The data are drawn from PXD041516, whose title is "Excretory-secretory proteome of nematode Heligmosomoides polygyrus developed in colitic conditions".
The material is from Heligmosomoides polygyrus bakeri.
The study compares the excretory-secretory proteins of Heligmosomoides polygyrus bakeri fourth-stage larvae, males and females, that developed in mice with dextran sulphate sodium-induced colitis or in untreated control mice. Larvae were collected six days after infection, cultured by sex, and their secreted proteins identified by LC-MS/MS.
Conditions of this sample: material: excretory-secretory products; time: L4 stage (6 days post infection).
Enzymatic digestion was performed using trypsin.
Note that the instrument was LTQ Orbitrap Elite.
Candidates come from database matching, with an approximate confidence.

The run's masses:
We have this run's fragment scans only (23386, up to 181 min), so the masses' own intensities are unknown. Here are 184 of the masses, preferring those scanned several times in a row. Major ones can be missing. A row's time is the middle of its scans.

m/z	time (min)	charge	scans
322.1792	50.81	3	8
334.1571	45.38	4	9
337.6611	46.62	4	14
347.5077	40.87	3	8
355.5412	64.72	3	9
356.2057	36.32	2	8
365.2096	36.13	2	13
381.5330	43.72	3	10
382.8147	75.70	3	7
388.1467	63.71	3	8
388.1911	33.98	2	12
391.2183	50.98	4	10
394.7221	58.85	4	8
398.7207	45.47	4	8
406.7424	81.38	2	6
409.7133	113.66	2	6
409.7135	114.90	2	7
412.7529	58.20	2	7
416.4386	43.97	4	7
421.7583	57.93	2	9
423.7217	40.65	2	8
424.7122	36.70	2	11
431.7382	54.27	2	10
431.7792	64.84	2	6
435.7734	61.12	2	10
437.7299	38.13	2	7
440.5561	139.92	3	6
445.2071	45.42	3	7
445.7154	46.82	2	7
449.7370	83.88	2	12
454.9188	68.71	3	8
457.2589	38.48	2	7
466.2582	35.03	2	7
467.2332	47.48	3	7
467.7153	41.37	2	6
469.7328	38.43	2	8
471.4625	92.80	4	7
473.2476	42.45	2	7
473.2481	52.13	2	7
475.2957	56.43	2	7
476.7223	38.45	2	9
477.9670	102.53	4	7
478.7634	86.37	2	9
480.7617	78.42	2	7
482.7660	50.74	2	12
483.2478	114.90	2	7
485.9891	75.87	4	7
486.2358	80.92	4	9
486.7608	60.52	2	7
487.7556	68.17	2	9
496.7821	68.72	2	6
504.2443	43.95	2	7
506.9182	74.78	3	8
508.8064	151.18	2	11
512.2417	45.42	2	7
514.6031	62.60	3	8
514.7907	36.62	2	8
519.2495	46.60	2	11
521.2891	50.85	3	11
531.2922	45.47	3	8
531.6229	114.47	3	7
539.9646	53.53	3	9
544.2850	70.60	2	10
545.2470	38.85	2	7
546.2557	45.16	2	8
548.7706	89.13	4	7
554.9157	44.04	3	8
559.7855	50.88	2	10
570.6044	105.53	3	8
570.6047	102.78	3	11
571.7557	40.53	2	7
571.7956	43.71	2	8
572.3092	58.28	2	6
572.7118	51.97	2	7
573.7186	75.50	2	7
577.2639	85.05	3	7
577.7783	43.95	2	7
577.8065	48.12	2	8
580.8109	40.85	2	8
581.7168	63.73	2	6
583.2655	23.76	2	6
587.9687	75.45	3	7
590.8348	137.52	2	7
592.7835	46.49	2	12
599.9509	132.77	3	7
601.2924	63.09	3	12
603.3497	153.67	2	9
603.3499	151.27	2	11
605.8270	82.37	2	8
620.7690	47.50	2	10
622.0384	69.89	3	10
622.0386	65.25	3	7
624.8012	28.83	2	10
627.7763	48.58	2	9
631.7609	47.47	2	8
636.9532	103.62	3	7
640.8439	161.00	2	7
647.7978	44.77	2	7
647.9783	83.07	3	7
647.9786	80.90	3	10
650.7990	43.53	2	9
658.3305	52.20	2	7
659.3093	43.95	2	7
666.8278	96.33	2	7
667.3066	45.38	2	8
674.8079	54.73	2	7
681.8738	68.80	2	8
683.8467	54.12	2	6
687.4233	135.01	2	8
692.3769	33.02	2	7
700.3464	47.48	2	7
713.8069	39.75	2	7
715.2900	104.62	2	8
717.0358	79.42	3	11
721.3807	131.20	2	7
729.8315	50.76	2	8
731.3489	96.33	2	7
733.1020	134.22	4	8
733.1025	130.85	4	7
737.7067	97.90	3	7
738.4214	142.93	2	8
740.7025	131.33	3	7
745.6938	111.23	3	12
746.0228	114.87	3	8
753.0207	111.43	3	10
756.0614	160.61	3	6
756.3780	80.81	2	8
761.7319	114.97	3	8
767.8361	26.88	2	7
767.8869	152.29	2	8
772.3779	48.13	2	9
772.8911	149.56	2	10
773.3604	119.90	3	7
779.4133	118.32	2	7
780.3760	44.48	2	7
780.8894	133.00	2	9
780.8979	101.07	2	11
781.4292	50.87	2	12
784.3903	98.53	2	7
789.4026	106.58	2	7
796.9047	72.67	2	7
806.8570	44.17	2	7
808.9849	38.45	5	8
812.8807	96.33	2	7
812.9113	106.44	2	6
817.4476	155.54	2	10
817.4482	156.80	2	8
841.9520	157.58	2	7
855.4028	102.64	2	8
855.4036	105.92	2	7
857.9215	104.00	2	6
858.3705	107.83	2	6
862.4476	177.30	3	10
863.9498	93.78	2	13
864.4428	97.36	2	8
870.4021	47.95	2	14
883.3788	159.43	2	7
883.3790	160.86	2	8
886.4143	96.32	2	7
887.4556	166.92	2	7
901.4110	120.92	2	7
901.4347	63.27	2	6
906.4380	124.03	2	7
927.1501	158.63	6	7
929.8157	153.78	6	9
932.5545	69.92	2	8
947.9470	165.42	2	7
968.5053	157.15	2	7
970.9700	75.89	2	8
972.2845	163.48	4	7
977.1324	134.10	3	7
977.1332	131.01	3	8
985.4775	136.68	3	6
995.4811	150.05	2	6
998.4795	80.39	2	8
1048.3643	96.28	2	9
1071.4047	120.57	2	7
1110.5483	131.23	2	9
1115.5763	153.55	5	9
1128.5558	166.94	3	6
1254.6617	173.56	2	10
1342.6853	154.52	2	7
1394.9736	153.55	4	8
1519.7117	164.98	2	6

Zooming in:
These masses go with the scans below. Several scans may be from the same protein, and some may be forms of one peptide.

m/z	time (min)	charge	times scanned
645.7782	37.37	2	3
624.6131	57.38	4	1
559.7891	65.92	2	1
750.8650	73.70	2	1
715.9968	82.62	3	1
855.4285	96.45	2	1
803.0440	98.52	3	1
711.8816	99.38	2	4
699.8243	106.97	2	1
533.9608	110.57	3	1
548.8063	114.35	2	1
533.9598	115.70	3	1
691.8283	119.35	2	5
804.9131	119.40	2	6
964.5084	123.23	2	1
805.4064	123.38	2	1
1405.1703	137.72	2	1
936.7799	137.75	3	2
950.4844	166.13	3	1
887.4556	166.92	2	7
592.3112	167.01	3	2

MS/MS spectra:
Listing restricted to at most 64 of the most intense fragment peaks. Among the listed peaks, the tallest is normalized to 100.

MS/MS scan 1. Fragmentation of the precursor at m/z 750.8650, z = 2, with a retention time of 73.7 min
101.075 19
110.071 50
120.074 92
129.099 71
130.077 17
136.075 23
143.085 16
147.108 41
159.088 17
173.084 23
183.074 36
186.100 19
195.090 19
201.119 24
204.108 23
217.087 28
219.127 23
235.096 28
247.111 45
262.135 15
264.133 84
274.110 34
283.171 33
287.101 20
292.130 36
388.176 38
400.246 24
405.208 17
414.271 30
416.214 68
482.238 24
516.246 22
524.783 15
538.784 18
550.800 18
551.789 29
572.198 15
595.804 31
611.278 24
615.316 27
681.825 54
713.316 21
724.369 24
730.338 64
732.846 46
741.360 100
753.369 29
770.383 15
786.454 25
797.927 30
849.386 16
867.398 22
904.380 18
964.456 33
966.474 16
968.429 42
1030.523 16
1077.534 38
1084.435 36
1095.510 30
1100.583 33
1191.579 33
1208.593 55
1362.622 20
Matched peaks: 235.096: y2 +DT, 730.338: y7, 867.398: y8 +H, 966.474: y9 +V, 1095.510: y10 +E, 292.130: b2 +QY, 405.208: b3 +L, 770.383: b6 +EVH, 1208.593: b10, 713.316: y7-NH3, 849.386: y8-H2O, 516.246: b4-H2O, 615.316: b5-H2O, 753.369: b6-NH3, 964.456: b8-NH3, 482.238: b8-H2O++, 1077.534: b9-NH3, 538.784: b9-H2O++, 1191.579: b10-NH3, 595.804: b10-H2O++, 1362.622: b12-H2O, 681.825: b12-H2O++, 264.133: a2, 741.360: precursor-H2O++, 287.101: int(NGD), 611.278: int(PNINGD), 110.071: immonium H, 136.075: immonium Y
Proposed sequence: QYLEVHPNINGDT selected as M+1 - almost certain, 99%
Protein: DB domain-containing protein (HPBE_LOCUS22293, A0A183GI53)

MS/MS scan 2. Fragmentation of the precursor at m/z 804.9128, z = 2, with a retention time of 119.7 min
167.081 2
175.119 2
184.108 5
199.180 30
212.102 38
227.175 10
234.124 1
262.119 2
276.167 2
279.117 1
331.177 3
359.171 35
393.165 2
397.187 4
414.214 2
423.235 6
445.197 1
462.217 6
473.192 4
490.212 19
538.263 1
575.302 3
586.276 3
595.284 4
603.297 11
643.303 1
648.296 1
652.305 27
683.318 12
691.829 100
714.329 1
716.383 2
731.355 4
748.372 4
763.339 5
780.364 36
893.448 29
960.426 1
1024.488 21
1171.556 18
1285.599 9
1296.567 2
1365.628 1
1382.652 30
Matched peaks: 175.119: y1 +R, 276.167: y2 +T, 423.235: y3 +F, 538.263: y4 +D, 595.284: y5 +G, 652.305: y6 +G, 780.364: y7 +Q, 893.448: y8 +I, 1024.488: y9 +M, 1171.556: y10 +F, 586.276: y10++, 1285.599: y11 +N, 643.303: y11++, 1382.652: y12 +P, 691.829: y12++, 748.372: y13++ +I, 227.175: b2 +II, 716.383: b6, 763.339: y7-NH3, 1365.628: y12-NH3, 683.318: y12-NH3++, 199.180: a2, 184.108: int(PN-CO), 212.102: int(PN), 234.124: int(NF-CO), 262.119: int(NF), 279.117: int(FM), 359.171: int(PNF), 490.212: int(PNFM), 603.297: int(PNFMI), 731.355: int(PNFMIQ)
Proposed sequence: IIPNFMIQGGDFTR - almost certain, 99%
Protein: Peptidyl-prolyl cis-trans isomerase (A0A183FEJ2)

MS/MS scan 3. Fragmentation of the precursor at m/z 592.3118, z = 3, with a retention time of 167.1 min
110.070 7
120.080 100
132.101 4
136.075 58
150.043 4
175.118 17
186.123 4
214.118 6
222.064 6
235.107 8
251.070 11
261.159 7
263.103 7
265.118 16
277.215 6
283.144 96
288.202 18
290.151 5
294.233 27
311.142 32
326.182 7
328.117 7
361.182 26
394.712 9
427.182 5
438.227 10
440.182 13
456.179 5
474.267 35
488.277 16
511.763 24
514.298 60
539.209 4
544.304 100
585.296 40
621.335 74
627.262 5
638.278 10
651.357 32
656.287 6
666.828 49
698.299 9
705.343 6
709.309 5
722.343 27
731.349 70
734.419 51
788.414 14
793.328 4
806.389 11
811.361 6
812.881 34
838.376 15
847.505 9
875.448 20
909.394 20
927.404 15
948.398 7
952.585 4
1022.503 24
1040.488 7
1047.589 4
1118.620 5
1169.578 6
Matched peaks: 175.118: y1 +R, 361.182: y3 +AD, 474.267: y4 +L, 621.335: y5 +F, 734.419: y6 +L, 847.505: y7 +I, 1047.589: y9 +EA, 1118.620: y10 +A, 656.287: b7, 927.404: b10 +AEA, 1040.488: b11 +I, 539.209: b6-H2O, 638.278: b7-H2O, 709.309: b8-H2O, 909.394: b10-H2O, 427.182: int(PDDV), 627.262: int(PDDVAE), 120.080: immonium F
Proposed sequence: AGTPDDVAEAILFLADR selected as M+1 - highly likely, 90%
Protein: SDR family oxidoreductase (HPBE_LOCUS17482, A0A183G6X5)

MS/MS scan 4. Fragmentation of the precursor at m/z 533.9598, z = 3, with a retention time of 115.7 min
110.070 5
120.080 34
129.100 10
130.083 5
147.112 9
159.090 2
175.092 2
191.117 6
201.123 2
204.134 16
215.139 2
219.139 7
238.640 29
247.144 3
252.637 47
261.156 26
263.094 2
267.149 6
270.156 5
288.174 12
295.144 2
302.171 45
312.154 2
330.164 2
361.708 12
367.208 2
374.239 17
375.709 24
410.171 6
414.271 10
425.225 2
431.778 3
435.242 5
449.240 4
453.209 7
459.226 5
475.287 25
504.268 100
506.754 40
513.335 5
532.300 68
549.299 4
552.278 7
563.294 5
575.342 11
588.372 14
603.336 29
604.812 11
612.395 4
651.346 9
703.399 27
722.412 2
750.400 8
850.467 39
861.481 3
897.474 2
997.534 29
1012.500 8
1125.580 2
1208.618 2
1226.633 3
Matched peaks: 147.112: y1 +K, 204.134: y2 +G, 261.156: y3 +G, 374.239: y4 +I, 475.287: y5 +T, 588.372: y6 +I, 703.399: y7 +D, 850.467: y8 +F, 997.534: y9 +F, 270.156: b2 +[Acetyl]-AR, 367.208: b3 +P, 504.268: b4 +H, 252.637: b4++, 603.336: b5 +V, 302.171: b5++, 750.400: b6 +F, 375.709: b6++, 897.474: b7 +F, 449.240: b7++, 1012.500: b8 +D, 506.754: b8++, 1125.580: b9 +I, 563.294: b9++, 1226.633: b10 +T, 1208.618: b10-H2O, 604.812: b10-H2O++, 575.342: a5, 722.412: a6, 215.139: int(IT), 247.144: int(VF), 267.149: int(FF-CO), 295.144: int(FF), 312.154: int(DIT-H2O), 330.164: int(DIT), 410.171: int(FFD), 110.070: immonium H, 120.080: immonium F
Proposed sequence: [Acetyl]-ARPHVFFDITIGGK - almost certain, 99%
Protein: Peptidyl-prolyl cis-trans isomerase (A0A183FEJ2)

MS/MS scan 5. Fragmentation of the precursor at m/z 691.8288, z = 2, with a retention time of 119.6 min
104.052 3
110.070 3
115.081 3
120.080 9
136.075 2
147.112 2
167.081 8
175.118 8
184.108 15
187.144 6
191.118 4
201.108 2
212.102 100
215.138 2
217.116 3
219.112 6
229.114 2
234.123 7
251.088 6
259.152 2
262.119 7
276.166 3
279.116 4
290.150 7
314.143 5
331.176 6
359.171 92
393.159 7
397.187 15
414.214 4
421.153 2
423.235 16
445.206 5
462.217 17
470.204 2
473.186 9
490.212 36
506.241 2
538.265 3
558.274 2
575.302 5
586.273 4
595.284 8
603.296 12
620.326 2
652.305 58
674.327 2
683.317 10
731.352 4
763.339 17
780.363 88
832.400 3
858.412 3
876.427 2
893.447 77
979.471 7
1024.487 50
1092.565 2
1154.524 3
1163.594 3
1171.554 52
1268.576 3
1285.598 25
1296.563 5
Relative to scan 2, this peptide measures about 226.17 Da lighter. Shared peaks include that scan's y4, y5, y6, y7, y8, y9, y10 and y11. Shifted by that mass: that scan's b6 to 490.212 (b4 here).
Matched peaks: 175.118: y1 +R, 276.166: y2 +T, 423.235: y3 +F, 538.265: y4 +D, 595.284: y5 +G, 652.305: y6 +G, 780.363: y7 +Q, 893.447: y8 +I, 1024.487: y9 +M, 1171.554: y10 +F, 1285.598: y11 +N, 212.102: b2 +PN, 359.171: b3 +F, 490.212: b4 +M, 603.296: b5 +I, 731.352: b6 +Q, 763.339: y7-NH3, 876.427: y8-NH3, 1154.524: y10-NH3, 1268.576: y11-NH3, 473.186: b4-NH3, 184.108: a2, 331.176: a3, 462.217: a4, 575.302: a5, 683.317: precursor-NH3++, 234.123: int(NF-CO), 262.119: int(NF), 279.116: int(FM), 393.159: int(NFM), 506.241: int(NFMI), 104.052: immonium M, 120.080: immonium F
Proposed sequence: PNFMIQGGDFTR - almost certain, 99%
Protein: Peptidyl-prolyl cis-trans isomerase (A0A183FEJ2)

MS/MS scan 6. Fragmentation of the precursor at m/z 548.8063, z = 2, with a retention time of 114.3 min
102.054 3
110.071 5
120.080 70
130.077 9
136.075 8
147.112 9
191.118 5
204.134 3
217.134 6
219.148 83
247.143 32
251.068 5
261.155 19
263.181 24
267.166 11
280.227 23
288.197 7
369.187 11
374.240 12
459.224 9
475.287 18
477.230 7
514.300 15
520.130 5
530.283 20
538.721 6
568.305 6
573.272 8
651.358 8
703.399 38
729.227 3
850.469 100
Against scan 4, the neutral mass is about 503.26 Da lighter. The peaks in common include that scan's y1, y2, y3, y4, y5, y7 and y8. Moved by the same mass: scan 4's b6 to 247.143 (b2 here).
Matched peaks: 147.112: y1 +K, 204.134: y2 +G, 261.155: y3 +G, 374.240: y4 +I, 475.287: y5 +T, 703.399: y7 +DI, 850.469: y8 +F, 247.143: b2 +VF, 219.148: a2, 120.080: immonium F
Proposed sequence: VFFDITIGGK - almost certain, 99%
Protein: Peptidyl-prolyl cis-trans isomerase (A0A183FEJ2)

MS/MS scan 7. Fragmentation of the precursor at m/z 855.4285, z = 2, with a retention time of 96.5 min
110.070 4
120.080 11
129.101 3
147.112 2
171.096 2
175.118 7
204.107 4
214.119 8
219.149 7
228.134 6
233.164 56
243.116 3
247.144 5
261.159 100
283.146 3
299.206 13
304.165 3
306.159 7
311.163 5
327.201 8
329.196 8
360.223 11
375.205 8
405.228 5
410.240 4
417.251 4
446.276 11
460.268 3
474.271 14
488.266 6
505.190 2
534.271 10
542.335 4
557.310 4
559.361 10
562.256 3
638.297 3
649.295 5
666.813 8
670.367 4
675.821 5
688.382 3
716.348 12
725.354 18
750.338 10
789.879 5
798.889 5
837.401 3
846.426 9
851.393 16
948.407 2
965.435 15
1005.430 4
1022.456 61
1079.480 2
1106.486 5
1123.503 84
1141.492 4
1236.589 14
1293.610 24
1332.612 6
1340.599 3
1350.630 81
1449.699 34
Matched peaks: 175.118: y1 +R, 306.159: y2 +M, 405.228: y3 +V, 534.271: y4 +E, 649.295: y5 +D, 750.338: y6 +T, 851.393: y7 +T, 965.435: y8 +N, 1022.456: y9 +G, 1123.503: y10 +T, 562.256: y10++, 1236.589: y11 +L, 1293.610: y12 +G, 1350.630: y13 +G, 675.821: y13++, 1449.699: y14 +V, 725.354: y14++, 798.889: y15++ +F, 261.159: b2 +IF, 417.251: b4 +VG, 474.271: b5 +G, 948.407: y8-NH3, 1005.430: y9-NH3, 1106.486: y10-NH3, 638.297: y12-H2O++, 1332.612: y13-H2O, 666.813: y13-H2O++, 716.348: y14-H2O++, 789.879: y15-H2O++, 233.164: a2, 446.276: a5, 846.426: precursor-H2O++, 214.119: int(VGG), 219.149: int(FV-CO), 228.134: int(GGL), 247.144: int(FV), 304.165: int(FVG), 327.201: int(VGGL), 120.080: immonium F
Proposed sequence: IFVGGLTGNTTDEVMR - almost certain, 99%
Protein: RNA-binding domain-containing protein (HPBE_LOCUS17849, A0A183G7R3)

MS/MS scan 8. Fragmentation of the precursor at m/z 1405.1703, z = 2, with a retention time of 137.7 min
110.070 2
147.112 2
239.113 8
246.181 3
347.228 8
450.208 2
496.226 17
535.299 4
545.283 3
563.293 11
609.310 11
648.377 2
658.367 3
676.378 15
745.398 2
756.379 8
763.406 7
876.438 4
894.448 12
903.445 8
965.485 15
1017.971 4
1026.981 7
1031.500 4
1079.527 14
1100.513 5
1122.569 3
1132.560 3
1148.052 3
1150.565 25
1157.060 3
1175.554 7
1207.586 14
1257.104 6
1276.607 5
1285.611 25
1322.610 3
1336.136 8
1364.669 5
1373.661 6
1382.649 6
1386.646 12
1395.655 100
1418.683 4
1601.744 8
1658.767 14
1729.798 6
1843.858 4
Matched peaks: 147.112: y1 +K, 246.181: y2 +V, 347.228: y3 +T, 496.226: y4 +C[Methylthio], 609.310: y5 +L, 756.379: y6 +F, 903.445: y7 +F, 1031.500: y8 +Q, 1175.554: y10 +GS, 1601.744: y14, 1658.767: y15 +G, 1729.798: y16 +A, 1843.858: y17 +N, 1257.104: y24++, 1285.611: y25++ +G, 1336.136: y26++ +T, 239.113: b2 +HT, 450.208: b5 +GPG, 563.293: b6 +I, 676.378: b7 +L, 763.406: b8 +S, 894.448: b9 +M, 965.485: b10 +A, 1079.527: b11 +N, 1150.565: b12 +A, 1207.586: b13 +G, 1418.683: b15 +PN, 1026.981: b21++, 1100.513: b22++ +F, 1157.060: b23++ +L, 1276.607: y25-H2O++, 545.283: b6-H2O, 658.367: b7-H2O, 745.398: b8-H2O, 876.438: b9-H2O, 1132.560: b12-H2O, 1017.971: b21-H2O++, 1148.052: b23-H2O++, 1322.610: b26-H2O++, 535.299: a6, 648.377: a7, 1122.569: a12, 1395.655: precursor-H2O++, 110.070: immonium H
Proposed sequence: HTGPGILSMANAGPNTNGSQFFLC[Methylthio]TVK selected as M+1 - almost certain, 99%
Protein: Peptidyl-prolyl cis-trans isomerase (A0A183FEJ2)

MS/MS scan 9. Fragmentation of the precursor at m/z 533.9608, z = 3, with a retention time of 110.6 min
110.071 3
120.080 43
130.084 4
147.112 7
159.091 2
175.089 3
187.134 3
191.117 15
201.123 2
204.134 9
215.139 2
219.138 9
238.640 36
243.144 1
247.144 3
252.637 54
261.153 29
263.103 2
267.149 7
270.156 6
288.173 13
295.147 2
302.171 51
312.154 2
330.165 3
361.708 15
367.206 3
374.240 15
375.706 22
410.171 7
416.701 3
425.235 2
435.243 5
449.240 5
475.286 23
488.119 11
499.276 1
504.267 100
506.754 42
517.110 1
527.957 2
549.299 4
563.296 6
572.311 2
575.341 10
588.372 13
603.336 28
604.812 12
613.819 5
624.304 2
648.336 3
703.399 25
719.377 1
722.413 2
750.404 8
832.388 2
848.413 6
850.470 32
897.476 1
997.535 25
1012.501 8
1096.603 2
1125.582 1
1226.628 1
The same precursor as scan 4, but 5 min earlier. The peaks in common include scan 4's y2, y3, y4, y5, y6, y7, y8 and y9.
Matched peaks: 147.112: y1 +K, 204.134: y2 +G, 261.153: y3 +G, 374.240: y4 +I, 475.286: y5 +T, 588.372: y6 +I, 703.399: y7 +D, 850.470: y8 +F, 997.535: y9 +F, 499.276: y9++, 1096.603: y10 +V, 270.156: b2 +[Acetyl]-AR, 367.206: b3 +P, 504.267: b4 +H, 252.637: b4++, 603.336: b5 +V, 302.171: b5++, 750.404: b6 +F, 375.706: b6++, 897.476: b7 +F, 449.240: b7++, 1012.501: b8 +D, 506.754: b8++, 1125.582: b9 +I, 563.296: b9++, 1226.628: b10 +T, 613.819: b10++, 243.144: y3-H2O, 604.812: b10-H2O++, 575.341: a5, 722.413: a6, 527.957: precursor-H2O+++, 215.139: int(IT), 247.144: int(VF), 263.103: int(FD), 312.154: int(DIT-H2O), 330.165: int(DIT), 410.171: int(FFD), 110.071: immonium H, 120.080: immonium F
Proposed sequence: [Acetyl]-ARPHVFFDITIGGK - almost certain, 99%
Protein: Peptidyl-prolyl cis-trans isomerase (A0A183FEJ2)

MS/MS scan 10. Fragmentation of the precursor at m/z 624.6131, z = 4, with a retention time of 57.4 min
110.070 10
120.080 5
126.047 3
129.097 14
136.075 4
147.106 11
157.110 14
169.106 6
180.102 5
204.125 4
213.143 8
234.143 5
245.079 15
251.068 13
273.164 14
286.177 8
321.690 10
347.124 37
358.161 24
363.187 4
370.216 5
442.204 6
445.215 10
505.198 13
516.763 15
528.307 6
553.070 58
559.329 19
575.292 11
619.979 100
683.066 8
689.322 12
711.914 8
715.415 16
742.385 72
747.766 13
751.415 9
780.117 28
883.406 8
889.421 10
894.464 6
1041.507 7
Matched peaks: none
Proposed sequence: unidentified

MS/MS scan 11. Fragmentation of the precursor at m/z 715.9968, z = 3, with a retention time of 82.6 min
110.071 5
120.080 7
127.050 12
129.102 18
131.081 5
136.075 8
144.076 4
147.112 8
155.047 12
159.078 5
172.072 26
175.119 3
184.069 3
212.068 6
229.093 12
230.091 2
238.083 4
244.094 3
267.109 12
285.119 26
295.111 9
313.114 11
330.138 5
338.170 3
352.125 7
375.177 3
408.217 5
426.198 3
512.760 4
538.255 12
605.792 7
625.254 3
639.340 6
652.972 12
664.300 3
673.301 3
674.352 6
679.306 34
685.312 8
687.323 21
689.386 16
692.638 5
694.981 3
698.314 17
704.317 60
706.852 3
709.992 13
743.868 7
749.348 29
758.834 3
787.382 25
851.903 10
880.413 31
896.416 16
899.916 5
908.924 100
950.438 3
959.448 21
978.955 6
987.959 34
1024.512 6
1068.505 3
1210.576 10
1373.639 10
Matched peaks: 147.112: y1 +K, 749.348: y6, 375.177: y6++, 896.416: y7 +F, 1024.512: y8 +K, 512.760: y8++, 1210.576: y10 +GE, 605.792: y10++, 1373.639: y11 +Y, 687.323: y11++, 743.868: y12++ +I, 787.382: y13++ +S, 851.903: y14++ +E, 880.413: y15++ +G, 908.924: y16++ +G, 959.448: y17++ +T, 987.959: y18++ +G, 172.072: b2 +GN, 229.093: b3 +G, 330.138: b4 +T, 129.102: y1-H2O, 899.916: y16-H2O++, 950.438: y17-H2O++, 978.955: y18-H2O++, 155.047: b2-NH3, 212.068: b3-NH3, 313.114: b4-NH3, 144.076: a2, 709.992: precursor-H2O+++, 131.081: int(GT-CO), 159.078: int(GT), 244.094: int(EN), 120.080: immonium F, 136.075: immonium Y
Proposed sequence: GNGTGGESIYGEKFPDENFK - almost certain, 99%
Protein: Peptidyl-prolyl cis-trans isomerase (A0A183FEJ2)

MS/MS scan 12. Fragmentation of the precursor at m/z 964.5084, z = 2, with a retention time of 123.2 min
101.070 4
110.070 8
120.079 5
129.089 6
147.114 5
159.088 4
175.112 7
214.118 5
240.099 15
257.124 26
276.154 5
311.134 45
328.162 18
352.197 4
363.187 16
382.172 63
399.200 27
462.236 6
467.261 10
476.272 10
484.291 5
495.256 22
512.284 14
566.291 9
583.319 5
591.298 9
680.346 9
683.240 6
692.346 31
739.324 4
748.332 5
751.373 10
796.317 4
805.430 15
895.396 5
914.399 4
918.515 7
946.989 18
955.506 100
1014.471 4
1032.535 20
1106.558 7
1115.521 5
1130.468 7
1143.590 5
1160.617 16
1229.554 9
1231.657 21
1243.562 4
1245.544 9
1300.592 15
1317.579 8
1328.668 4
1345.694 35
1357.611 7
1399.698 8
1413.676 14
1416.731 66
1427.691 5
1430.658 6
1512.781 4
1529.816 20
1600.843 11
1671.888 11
Matched peaks: 147.114: y1 +K, 276.154: y2 +E, 363.187: y3 +S, 476.272: y4 +L, 591.298: y5 +D, 692.346: y6 +T, 805.430: y7 +I, 918.515: y8 +L, 1160.617: y10 +QN, 1231.657: y11 +A, 1345.694: y12 +N, 1416.731: y13 +A, 1529.816: y14 +I, 1600.843: y15 +A, 1671.888: y16 +A, 257.124: b2 +QQ, 328.162: b3 +A, 399.200: b4 +A, 512.284: b5 +I, 583.319: b6 +A, 1143.590: y10-NH3, 1328.668: y12-NH3, 1399.698: y13-NH3, 1512.781: y14-NH3, 240.099: b2-NH3, 311.134: b3-NH3, 382.172: b4-NH3, 495.256: b5-NH3, 566.291: b6-NH3, 751.373: b8-NH3, 1106.558: b11-NH3, 101.070: a1, 484.291: a5, 955.506: precursor-H2O++
Proposed sequence: QQAAIANAQNLITDLSEK - almost certain, 99%
Protein: Mitochondrial import inner membrane translocase subunit (HPBE_LOCUS19355, A0A3P8AWJ3)

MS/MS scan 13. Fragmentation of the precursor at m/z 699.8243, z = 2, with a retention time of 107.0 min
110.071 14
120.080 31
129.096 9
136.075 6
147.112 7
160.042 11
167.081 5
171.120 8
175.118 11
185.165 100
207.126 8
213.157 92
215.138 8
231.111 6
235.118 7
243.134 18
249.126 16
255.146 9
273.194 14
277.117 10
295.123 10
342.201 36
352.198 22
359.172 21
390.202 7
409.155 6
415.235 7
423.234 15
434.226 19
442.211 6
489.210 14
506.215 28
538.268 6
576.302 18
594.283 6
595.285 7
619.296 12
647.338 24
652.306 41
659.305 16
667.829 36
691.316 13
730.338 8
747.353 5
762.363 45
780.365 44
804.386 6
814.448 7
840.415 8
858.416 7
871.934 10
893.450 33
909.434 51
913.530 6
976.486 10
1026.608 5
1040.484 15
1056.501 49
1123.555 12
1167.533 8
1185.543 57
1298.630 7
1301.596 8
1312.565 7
Against scan 5, this peptide measures about 15.99 Da heavier. The peaks in common include that scan's b3, y1, y3, y4, y5, y6, y7 and y8. Shifted by that mass: scan 5's b4 to 506.215, b5 to 619.296, b6 to 747.353, y9 to 1040.484, y11 to 1301.596.
Matched peaks: 175.118: y1 +R, 423.234: y3 +FT, 538.268: y4 +D, 595.285: y5 +G, 652.306: y6 +G, 780.365: y7 +Q, 893.450: y8 +I, 1040.484: y9 +M[Oxidation], 594.283: y10++ +F, 1301.596: y11 +N, 359.172: b3 +PNF, 506.215: b4 +M[Oxidation], 619.296: b5 +I, 747.353: b6 +Q, 804.386: b7 +G, 762.363: y7-H2O, 976.486: y9-CH4SO, 1123.555: y10-CH4SO, 442.211: b4-CH4SO, 667.829: precursor-CH4SO++, 691.316: precursor-NH3++, 409.155: int(NFM[Oxidation]), 120.080: immonium F
Proposed sequence: PNFM[Oxidation]IQGGDFTR - almost certain, 99%
Protein: Peptidyl-prolyl cis-trans isomerase (A0A183FEJ2)

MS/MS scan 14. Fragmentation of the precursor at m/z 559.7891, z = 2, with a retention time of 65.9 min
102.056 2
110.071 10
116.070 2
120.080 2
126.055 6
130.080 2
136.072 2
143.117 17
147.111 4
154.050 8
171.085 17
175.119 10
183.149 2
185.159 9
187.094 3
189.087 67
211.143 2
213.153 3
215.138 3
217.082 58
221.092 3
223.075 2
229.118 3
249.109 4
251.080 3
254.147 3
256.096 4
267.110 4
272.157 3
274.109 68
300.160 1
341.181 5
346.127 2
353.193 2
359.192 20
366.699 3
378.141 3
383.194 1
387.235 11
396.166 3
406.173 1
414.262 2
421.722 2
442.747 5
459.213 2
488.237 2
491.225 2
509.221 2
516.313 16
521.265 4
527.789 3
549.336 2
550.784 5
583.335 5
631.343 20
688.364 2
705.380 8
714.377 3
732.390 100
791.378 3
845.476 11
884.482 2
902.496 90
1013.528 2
Matched peaks: 175.119: y1 +R, 516.313: y4 +EIV, 631.343: y5 +D, 732.390: y6 +T, 366.699: y6++, 845.476: y7 +I, 902.496: y8 +G, 217.082: b2 +SE, 488.237: b5 +GIT, 714.377: y6-H2O, 884.482: y8-H2O, 442.747: y8-H2O++, 1013.528: y9-H2O, 256.096: b3-H2O, 189.087: a2, 550.784: precursor-H2O++, 215.138: int(IT), 346.127: int(TDE), 459.213: int(ITDE), 102.056: immonium E
Proposed sequence: SEGITDEIVR - almost certain, 99%
Protein: SDR family oxidoreductase (HPBE_LOCUS17482, A0A183G6X5)

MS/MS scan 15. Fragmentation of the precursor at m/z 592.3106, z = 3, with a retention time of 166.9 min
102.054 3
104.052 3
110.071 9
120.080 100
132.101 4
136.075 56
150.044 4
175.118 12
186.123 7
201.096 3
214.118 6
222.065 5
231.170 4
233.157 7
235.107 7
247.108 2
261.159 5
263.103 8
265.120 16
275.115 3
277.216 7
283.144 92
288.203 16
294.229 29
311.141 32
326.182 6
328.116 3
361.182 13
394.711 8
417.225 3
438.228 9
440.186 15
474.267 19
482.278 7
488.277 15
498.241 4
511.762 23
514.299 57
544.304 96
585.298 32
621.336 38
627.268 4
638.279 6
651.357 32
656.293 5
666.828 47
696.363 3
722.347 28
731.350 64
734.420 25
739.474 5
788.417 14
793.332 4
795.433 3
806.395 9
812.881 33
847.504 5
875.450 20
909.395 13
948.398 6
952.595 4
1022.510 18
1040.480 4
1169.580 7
Matched peaks: 175.118: y1 +R, 361.182: y3 +AD, 474.267: y4 +L, 621.336: y5 +F, 734.420: y6 +L, 847.504: y7 +I, 656.293: b7, 1040.480: b11, 638.279: b7-H2O, 909.395: b10-H2O, 328.116: int(PDD), 102.054: immonium E, 120.080: immonium F
Proposed sequence: AGTPDDVAEAILFLADR selected as M+1 - highly likely, 90%
Protein: SDR family oxidoreductase (HPBE_LOCUS17482, A0A183G6X5)

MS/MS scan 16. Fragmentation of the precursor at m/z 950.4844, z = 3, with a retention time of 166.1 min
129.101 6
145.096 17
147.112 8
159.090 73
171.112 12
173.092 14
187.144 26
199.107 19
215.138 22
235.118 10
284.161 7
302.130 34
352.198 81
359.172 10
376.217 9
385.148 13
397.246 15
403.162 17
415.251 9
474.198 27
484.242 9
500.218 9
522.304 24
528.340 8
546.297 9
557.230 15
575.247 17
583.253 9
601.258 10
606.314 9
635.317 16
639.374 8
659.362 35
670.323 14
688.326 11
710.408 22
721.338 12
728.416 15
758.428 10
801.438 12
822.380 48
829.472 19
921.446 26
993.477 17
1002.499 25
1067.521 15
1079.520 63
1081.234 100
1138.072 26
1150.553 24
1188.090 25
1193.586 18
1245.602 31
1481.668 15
Matched peaks: none
Proposed sequence: unidentified

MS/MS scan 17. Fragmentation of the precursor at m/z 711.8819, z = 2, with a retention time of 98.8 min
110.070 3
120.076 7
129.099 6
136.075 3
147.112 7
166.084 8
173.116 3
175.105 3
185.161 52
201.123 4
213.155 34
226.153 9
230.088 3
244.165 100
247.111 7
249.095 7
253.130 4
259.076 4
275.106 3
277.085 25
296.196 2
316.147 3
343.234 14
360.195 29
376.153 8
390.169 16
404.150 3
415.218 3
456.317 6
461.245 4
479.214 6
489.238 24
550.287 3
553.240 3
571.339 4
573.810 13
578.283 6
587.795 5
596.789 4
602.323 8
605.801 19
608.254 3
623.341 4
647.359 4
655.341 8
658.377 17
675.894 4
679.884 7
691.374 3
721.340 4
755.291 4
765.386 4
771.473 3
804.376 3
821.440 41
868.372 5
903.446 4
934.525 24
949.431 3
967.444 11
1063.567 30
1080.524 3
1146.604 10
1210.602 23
Matched peaks: 147.112: y1 +K, 244.165: y2 +P, 343.234: y3 +V, 456.317: y4 +I, 571.339: y5 +D, 658.377: y6 +S, 821.440: y7 +Y, 934.525: y8 +L, 1063.567: y9 +E, 1210.602: y10 +M[Oxidation], 605.801: y10++, 655.341: y11++ +V, 360.195: b3 +IVM[Oxidation], 489.238: b4 +E, 602.323: b5 +L, 765.386: b6 +Y, 967.444: b8 +SD, 1080.524: b9 +I, 226.153: y2-H2O, 1146.604: y10-CH4SO, 573.810: y10-CH4SO++, 623.341: y11-CH4SO++, 296.196: b3-CH4SO, 903.446: b8-CH4SO, 949.431: b8-H2O, 461.245: a4, 679.884: precursor-CH4SO++, 247.111: int(VM[Oxidation]), 259.076: int(M[Oxidation]E-H2O), 277.085: int(M[Oxidation]E), 316.147: int(SDI), 376.153: int(VM[Oxidation]E), 390.169: int(M[Oxidation]EL), 415.218: int(SDIV), 479.214: int(LYSD), 136.075: immonium Y
Proposed sequence: IVM[Oxidation]ELYSDIVPK - almost certain, 99%
Protein: Peptidyl-prolyl cis-trans isomerase (A0A183FEJ2)

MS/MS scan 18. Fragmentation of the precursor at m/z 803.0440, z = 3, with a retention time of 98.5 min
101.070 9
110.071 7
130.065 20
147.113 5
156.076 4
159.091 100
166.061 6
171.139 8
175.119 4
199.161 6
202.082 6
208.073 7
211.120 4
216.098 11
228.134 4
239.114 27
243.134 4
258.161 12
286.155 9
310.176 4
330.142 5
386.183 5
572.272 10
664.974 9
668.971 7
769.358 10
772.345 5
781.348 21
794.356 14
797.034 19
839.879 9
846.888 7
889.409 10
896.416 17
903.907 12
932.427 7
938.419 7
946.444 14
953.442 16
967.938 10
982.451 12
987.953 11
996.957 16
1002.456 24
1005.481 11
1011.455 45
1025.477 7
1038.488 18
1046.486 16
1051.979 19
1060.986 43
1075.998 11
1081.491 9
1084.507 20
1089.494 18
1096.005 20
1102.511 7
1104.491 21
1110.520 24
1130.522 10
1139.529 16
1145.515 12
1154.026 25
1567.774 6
Matched peaks: none
Proposed sequence: unassigned

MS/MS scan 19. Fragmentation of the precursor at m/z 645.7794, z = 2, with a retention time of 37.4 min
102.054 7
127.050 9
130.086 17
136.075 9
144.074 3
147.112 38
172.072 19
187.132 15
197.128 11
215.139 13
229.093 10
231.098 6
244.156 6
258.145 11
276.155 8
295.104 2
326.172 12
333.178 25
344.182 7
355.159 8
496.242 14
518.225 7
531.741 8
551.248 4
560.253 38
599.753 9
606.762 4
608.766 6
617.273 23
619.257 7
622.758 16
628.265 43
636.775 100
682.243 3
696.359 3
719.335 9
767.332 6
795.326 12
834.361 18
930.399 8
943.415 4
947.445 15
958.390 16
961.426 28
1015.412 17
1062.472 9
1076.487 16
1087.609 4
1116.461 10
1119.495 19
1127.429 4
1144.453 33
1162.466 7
Against scan 11, the neutral mass is about 855.42 Da lighter. Recurring here: that scan's b2, b3 and y1. Shifted by that mass, divided by the ion's charge: scan 11's y17++ to 531.741 (y10++ here), y18++ to 560.253 (y11++ here).
Matched peaks: 147.112: y1 +K, 276.155: y2 +E, 333.178: y3 +G, 496.242: y4 +Y, 696.359: y6 +SI, 961.426: y9 +GGE[Cation:Na], 1062.472: y10 +T, 531.741: y10++, 1119.495: y11 +G, 560.253: y11++, 617.273: y12++ +N, 172.072: b2 +GN, 229.093: b3 +G, 682.243: b8, 795.326: b9 +I, 958.390: b10 +Y, 1015.412: b11 +G, 1144.453: b12 +E, 130.086: y1-NH3, 258.145: y2-H2O, 943.415: y9-H2O, 551.248: y11-H2O++, 1127.429: b12-NH3, 767.332: a9, 930.399: a10, 1116.461: a12, 636.775: precursor-H2O++, 102.054: immonium E, 136.075: immonium Y
Proposed sequence: GNGTGGESIYGEK, carrying a sodium ion in place of a proton (+21.982 Da) at an undetermined site - highly likely, 90%
Protein: Peptidyl-prolyl cis-trans isomerase (A0A183FEJ2)

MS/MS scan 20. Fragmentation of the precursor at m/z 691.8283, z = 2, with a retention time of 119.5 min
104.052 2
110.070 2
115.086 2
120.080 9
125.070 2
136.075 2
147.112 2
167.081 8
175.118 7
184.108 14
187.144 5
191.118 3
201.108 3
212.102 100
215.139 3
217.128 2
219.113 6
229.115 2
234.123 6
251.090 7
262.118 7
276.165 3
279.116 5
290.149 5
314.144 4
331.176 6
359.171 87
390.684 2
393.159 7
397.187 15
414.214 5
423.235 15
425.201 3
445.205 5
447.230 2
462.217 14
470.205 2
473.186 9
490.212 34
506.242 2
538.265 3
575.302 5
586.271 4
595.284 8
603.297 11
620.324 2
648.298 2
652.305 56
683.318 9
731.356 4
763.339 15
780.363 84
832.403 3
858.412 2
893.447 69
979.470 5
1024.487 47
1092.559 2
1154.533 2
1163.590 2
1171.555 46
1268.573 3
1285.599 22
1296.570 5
The same precursor as scan 5 and at about the same time. The peaks in common include scan 5's y4, y5, y6, y7, y8, y9, y10 and y11.
Matched peaks: 175.118: y1 +R, 276.165: y2 +T, 423.235: y3 +F, 538.265: y4 +D, 595.284: y5 +G, 652.305: y6 +G, 780.363: y7 +Q, 390.684: y7++, 893.447: y8 +I, 447.230: y8++, 1024.487: y9 +M, 1171.555: y10 +F, 1285.599: y11 +N, 212.102: b2 +PN, 359.171: b3 +F, 490.212: b4 +M, 603.297: b5 +I, 731.356: b6 +Q, 763.339: y7-NH3, 1154.533: y10-NH3, 1268.573: y11-NH3, 473.186: b4-NH3, 184.108: a2, 331.176: a3, 462.217: a4, 575.302: a5, 683.318: precursor-NH3++, 234.123: int(NF-CO), 262.118: int(NF), 279.116: int(FM), 393.159: int(NFM), 506.242: int(NFMI), 104.052: immonium M, 120.080: immonium F
Proposed sequence: PNFMIQGGDFTR - almost certain, 99%
Protein: Peptidyl-prolyl cis-trans isomerase (A0A183FEJ2)

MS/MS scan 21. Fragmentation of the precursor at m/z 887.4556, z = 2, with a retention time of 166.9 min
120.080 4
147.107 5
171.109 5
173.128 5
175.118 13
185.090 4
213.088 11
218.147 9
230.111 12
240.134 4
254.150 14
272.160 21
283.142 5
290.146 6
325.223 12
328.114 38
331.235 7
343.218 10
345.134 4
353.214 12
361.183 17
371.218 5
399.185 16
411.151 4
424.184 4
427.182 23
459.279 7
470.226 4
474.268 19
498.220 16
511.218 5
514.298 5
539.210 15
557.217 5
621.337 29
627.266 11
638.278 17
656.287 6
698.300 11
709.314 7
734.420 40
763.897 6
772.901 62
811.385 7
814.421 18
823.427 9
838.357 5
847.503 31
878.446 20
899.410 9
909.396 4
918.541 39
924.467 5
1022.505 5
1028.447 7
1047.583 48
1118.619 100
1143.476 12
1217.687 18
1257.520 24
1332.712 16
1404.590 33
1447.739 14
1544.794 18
Matched peaks: 175.118: y1 +R, 290.146: y2 +D, 361.183: y3 +A, 474.268: y4 +L, 621.337: y5 +F, 734.420: y6 +L, 847.503: y7 +I, 918.541: y8 +A, 1047.583: y9 +E, 1118.619: y10 +A, 1217.687: y11 +V, 1332.712: y12 +D, 1447.739: y13 +D, 1544.794: y14 +P, 772.901: y14++, 823.427: y15++ +T, 230.111: b3 +AGT, 557.217: b6 +PDD, 656.287: b7 +V, 763.897: y14-H2O++, 814.421: y15-H2O++, 424.184: b5-H2O, 539.210: b6-H2O, 638.278: b7-H2O, 709.314: b8-H2O, 838.357: b9-H2O, 909.396: b10-H2O, 878.446: precursor-H2O++, 185.090: int(PD-CO), 213.088: int(PD), 328.114: int(PDD), 427.182: int(PDDV), 498.220: int(PDDVA), 120.080: immonium F
Proposed sequence: AGTPDDVAEAILFLADR - almost certain, 99%
Protein: SDR family oxidoreductase (HPBE_LOCUS17482, A0A183G6X5)

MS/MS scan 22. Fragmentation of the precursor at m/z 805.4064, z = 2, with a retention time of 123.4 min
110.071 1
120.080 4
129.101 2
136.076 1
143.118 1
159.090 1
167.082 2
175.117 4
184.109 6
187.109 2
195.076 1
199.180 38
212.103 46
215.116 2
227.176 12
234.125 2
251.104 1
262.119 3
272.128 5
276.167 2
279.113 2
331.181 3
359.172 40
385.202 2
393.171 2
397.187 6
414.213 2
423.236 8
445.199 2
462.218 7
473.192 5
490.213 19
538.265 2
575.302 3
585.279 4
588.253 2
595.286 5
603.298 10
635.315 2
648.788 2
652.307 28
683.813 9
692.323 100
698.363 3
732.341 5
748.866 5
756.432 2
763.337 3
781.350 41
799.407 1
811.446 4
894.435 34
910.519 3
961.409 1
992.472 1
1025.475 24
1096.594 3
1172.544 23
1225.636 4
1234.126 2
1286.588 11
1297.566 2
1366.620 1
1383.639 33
Relative to scan 2, the neutral mass is about 0.99 Da heavier. The peaks in common include that scan's b2, y1, y2, y3, y4, y5 and y6. Moved by the same mass: that scan's y7 to 781.350, y8 to 894.435, y9 to 1025.475, y10 to 1172.544, y11 to 1286.588.
Matched peaks: 175.117: y1 +R, 276.167: y2 +T, 423.236: y3 +F, 538.265: y4 +D, 595.286: y5 +G, 652.307: y6 +G, 781.350: y7 +Q[Deamidated], 894.435: y8 +I, 1025.475: y9 +M, 1172.544: y10 +F, 1286.588: y11 +N, 1383.639: y12 +P, 692.323: y12++, 748.866: y13++ +I, 227.176: b2 +II, 763.337: y7-H2O, 1366.620: y12-NH3, 683.813: y12-NH3++, 199.180: a2, 184.109: int(PN-CO), 212.103: int(PN), 234.125: int(NF-CO), 262.119: int(NF), 359.172: int(PNF), 490.213: int(PNFM), 603.298: int(PNFMI), 732.341: int(PNFMIQ[Deamidated]), 120.080: immonium F
Proposed sequence: IIPNFMIQ[Deamidated]GGDFTR - almost certain, 99%
Protein: Peptidyl-prolyl cis-trans isomerase (A0A183FEJ2)

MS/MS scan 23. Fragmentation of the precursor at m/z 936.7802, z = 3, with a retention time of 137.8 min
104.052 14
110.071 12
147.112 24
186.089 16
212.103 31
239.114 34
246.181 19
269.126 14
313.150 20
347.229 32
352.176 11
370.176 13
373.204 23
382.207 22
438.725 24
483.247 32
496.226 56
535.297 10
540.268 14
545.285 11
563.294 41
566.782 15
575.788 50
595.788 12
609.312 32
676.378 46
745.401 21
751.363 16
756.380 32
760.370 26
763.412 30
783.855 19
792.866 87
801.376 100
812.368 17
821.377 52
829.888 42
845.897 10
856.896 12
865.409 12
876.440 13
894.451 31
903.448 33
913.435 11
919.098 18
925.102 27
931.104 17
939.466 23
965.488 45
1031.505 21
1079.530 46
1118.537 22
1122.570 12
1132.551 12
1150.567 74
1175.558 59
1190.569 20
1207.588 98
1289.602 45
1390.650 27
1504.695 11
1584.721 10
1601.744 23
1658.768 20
Matched peaks: 147.112: y1 +K, 246.181: y2 +V, 347.229: y3 +T, 496.226: y4 +C[Methylthio], 609.312: y5 +L, 756.380: y6 +F, 903.448: y7 +F, 1031.505: y8 +Q, 1118.537: y9 +S, 1175.558: y10 +G, 1289.602: y11 +N, 1390.650: y12 +T, 1504.695: y13 +N, 1601.744: y14 +P, 801.376: y14++, 1658.768: y15 +G, 829.888: y15++, 865.409: y16++ +A, 239.114: b2 +HT, 563.294: b6, 676.378: b7 +L, 763.412: b8 +S, 382.207: b8++, 894.451: b9 +M, 965.488: b10 +A, 483.247: b10++, 1079.530: b11 +N, 540.268: b11++, 1150.567: b12 +A, 575.788: b12++, 1207.588: b13 +G, 760.370: b16++ +PNT, 845.897: b18++ +NG, 370.176: y6-NH3++, 1584.721: y14-NH3, 792.866: y14-NH3++, 821.377: y15-NH3++, 856.896: y16-NH3++, 545.285: b6-H2O, 745.401: b8-H2O, 373.204: b8-H2O++, 876.440: b9-H2O, 438.725: b9-H2O++, 1132.551: b12-H2O, 566.782: b12-H2O++, 1190.569: b13-NH3, 595.788: b13-NH3++, 751.363: b16-H2O++, 535.297: a6, 1122.570: a12, 931.104: precursor-NH3+++, 186.089: int(AN), 212.103: int(PN), 269.126: int(GPN), 313.150: int(PNT), 104.052: immonium M, 110.071: immonium H
Proposed sequence: HTGPGILSMANAGPNTNGSQFFLC[Methylthio]TVK - almost certain, 99%
Protein: Peptidyl-prolyl cis-trans isomerase (A0A183FEJ2)

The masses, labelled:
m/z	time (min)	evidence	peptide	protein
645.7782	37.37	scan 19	GNGTGGESIYGEK and a sodium ion in place of a proton (+21.982 Da), position not fixed by the fragments	Peptidyl-prolyl cis-trans isomerase (A0A183FEJ2)
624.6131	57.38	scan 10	unknown	-
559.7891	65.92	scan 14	SEGITDEIVR	SDR family oxidoreductase (A0A183G6X5)
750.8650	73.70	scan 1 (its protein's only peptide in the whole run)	QYLEVHPNINGDT selected as M+1	DB domain-containing protein (A0A183GI53) (rests on one peptide)
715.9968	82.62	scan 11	GNGTGGESIYGEKFPDENFK	Peptidyl-prolyl cis-trans isomerase (A0A183FEJ2)
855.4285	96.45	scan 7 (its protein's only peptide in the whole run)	IFVGGLTGNTTDEVMR	RNA-binding domain-containing protein (A0A183G7R3) (rests on one peptide)
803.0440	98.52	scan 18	unknown	-
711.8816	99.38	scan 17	IVM[Oxidation]ELYSDIVPK	Peptidyl-prolyl cis-trans isomerase (A0A183FEJ2)
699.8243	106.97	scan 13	PNFM[Oxidation]IQGGDFTR	Peptidyl-prolyl cis-trans isomerase (A0A183FEJ2)
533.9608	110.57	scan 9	[Acetyl]-ARPHVFFDITIGGK	Peptidyl-prolyl cis-trans isomerase (A0A183FEJ2)
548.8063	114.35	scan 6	VFFDITIGGK	Peptidyl-prolyl cis-trans isomerase (A0A183FEJ2)
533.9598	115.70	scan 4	[Acetyl]-ARPHVFFDITIGGK	Peptidyl-prolyl cis-trans isomerase (A0A183FEJ2)
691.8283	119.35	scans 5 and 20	PNFMIQGGDFTR	Peptidyl-prolyl cis-trans isomerase (A0A183FEJ2)
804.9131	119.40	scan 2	IIPNFMIQGGDFTR	Peptidyl-prolyl cis-trans isomerase (A0A183FEJ2)
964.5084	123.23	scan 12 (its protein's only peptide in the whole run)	QQAAIANAQNLITDLSEK	Mitochondrial import inner membrane translocase subunit (A0A3P8AWJ3) (rests on one peptide)
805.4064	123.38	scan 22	IIPNFMIQ[Deamidated]GGDFTR	Peptidyl-prolyl cis-trans isomerase (A0A183FEJ2)
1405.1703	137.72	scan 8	HTGPGILSMANAGPNTNGSQFFLC[Methylthio]TVK selected as M+1	Peptidyl-prolyl cis-trans isomerase (A0A183FEJ2)
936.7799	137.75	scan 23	HTGPGILSMANAGPNTNGSQFFLC[Methylthio]TVK	Peptidyl-prolyl cis-trans isomerase (A0A183FEJ2)
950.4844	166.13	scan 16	unknown	-
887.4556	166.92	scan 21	AGTPDDVAEAILFLADR	SDR family oxidoreductase (A0A183G6X5)
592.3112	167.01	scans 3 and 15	AGTPDDVAEAILFLADR selected as M+1	SDR family oxidoreductase (A0A183G6X5)

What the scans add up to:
- Scans 2, 4, 5, 6, 8, 9, 11, 13, 17, 19, 20, 22 and 23: 8 peptides of Peptidyl-prolyl cis-trans isomerase (A0A183FEJ2). These scans cover residues 33-46, 51-62, 94-127 and 130-156 of its 202 residues.
- Scans 3, 14, 15 and 21: 2 peptides of SDR family oxidoreductase (HPBE_LOCUS17482, A0A183G6X5). These scans cover residues 17-26 and 44-60 of its 105 residues.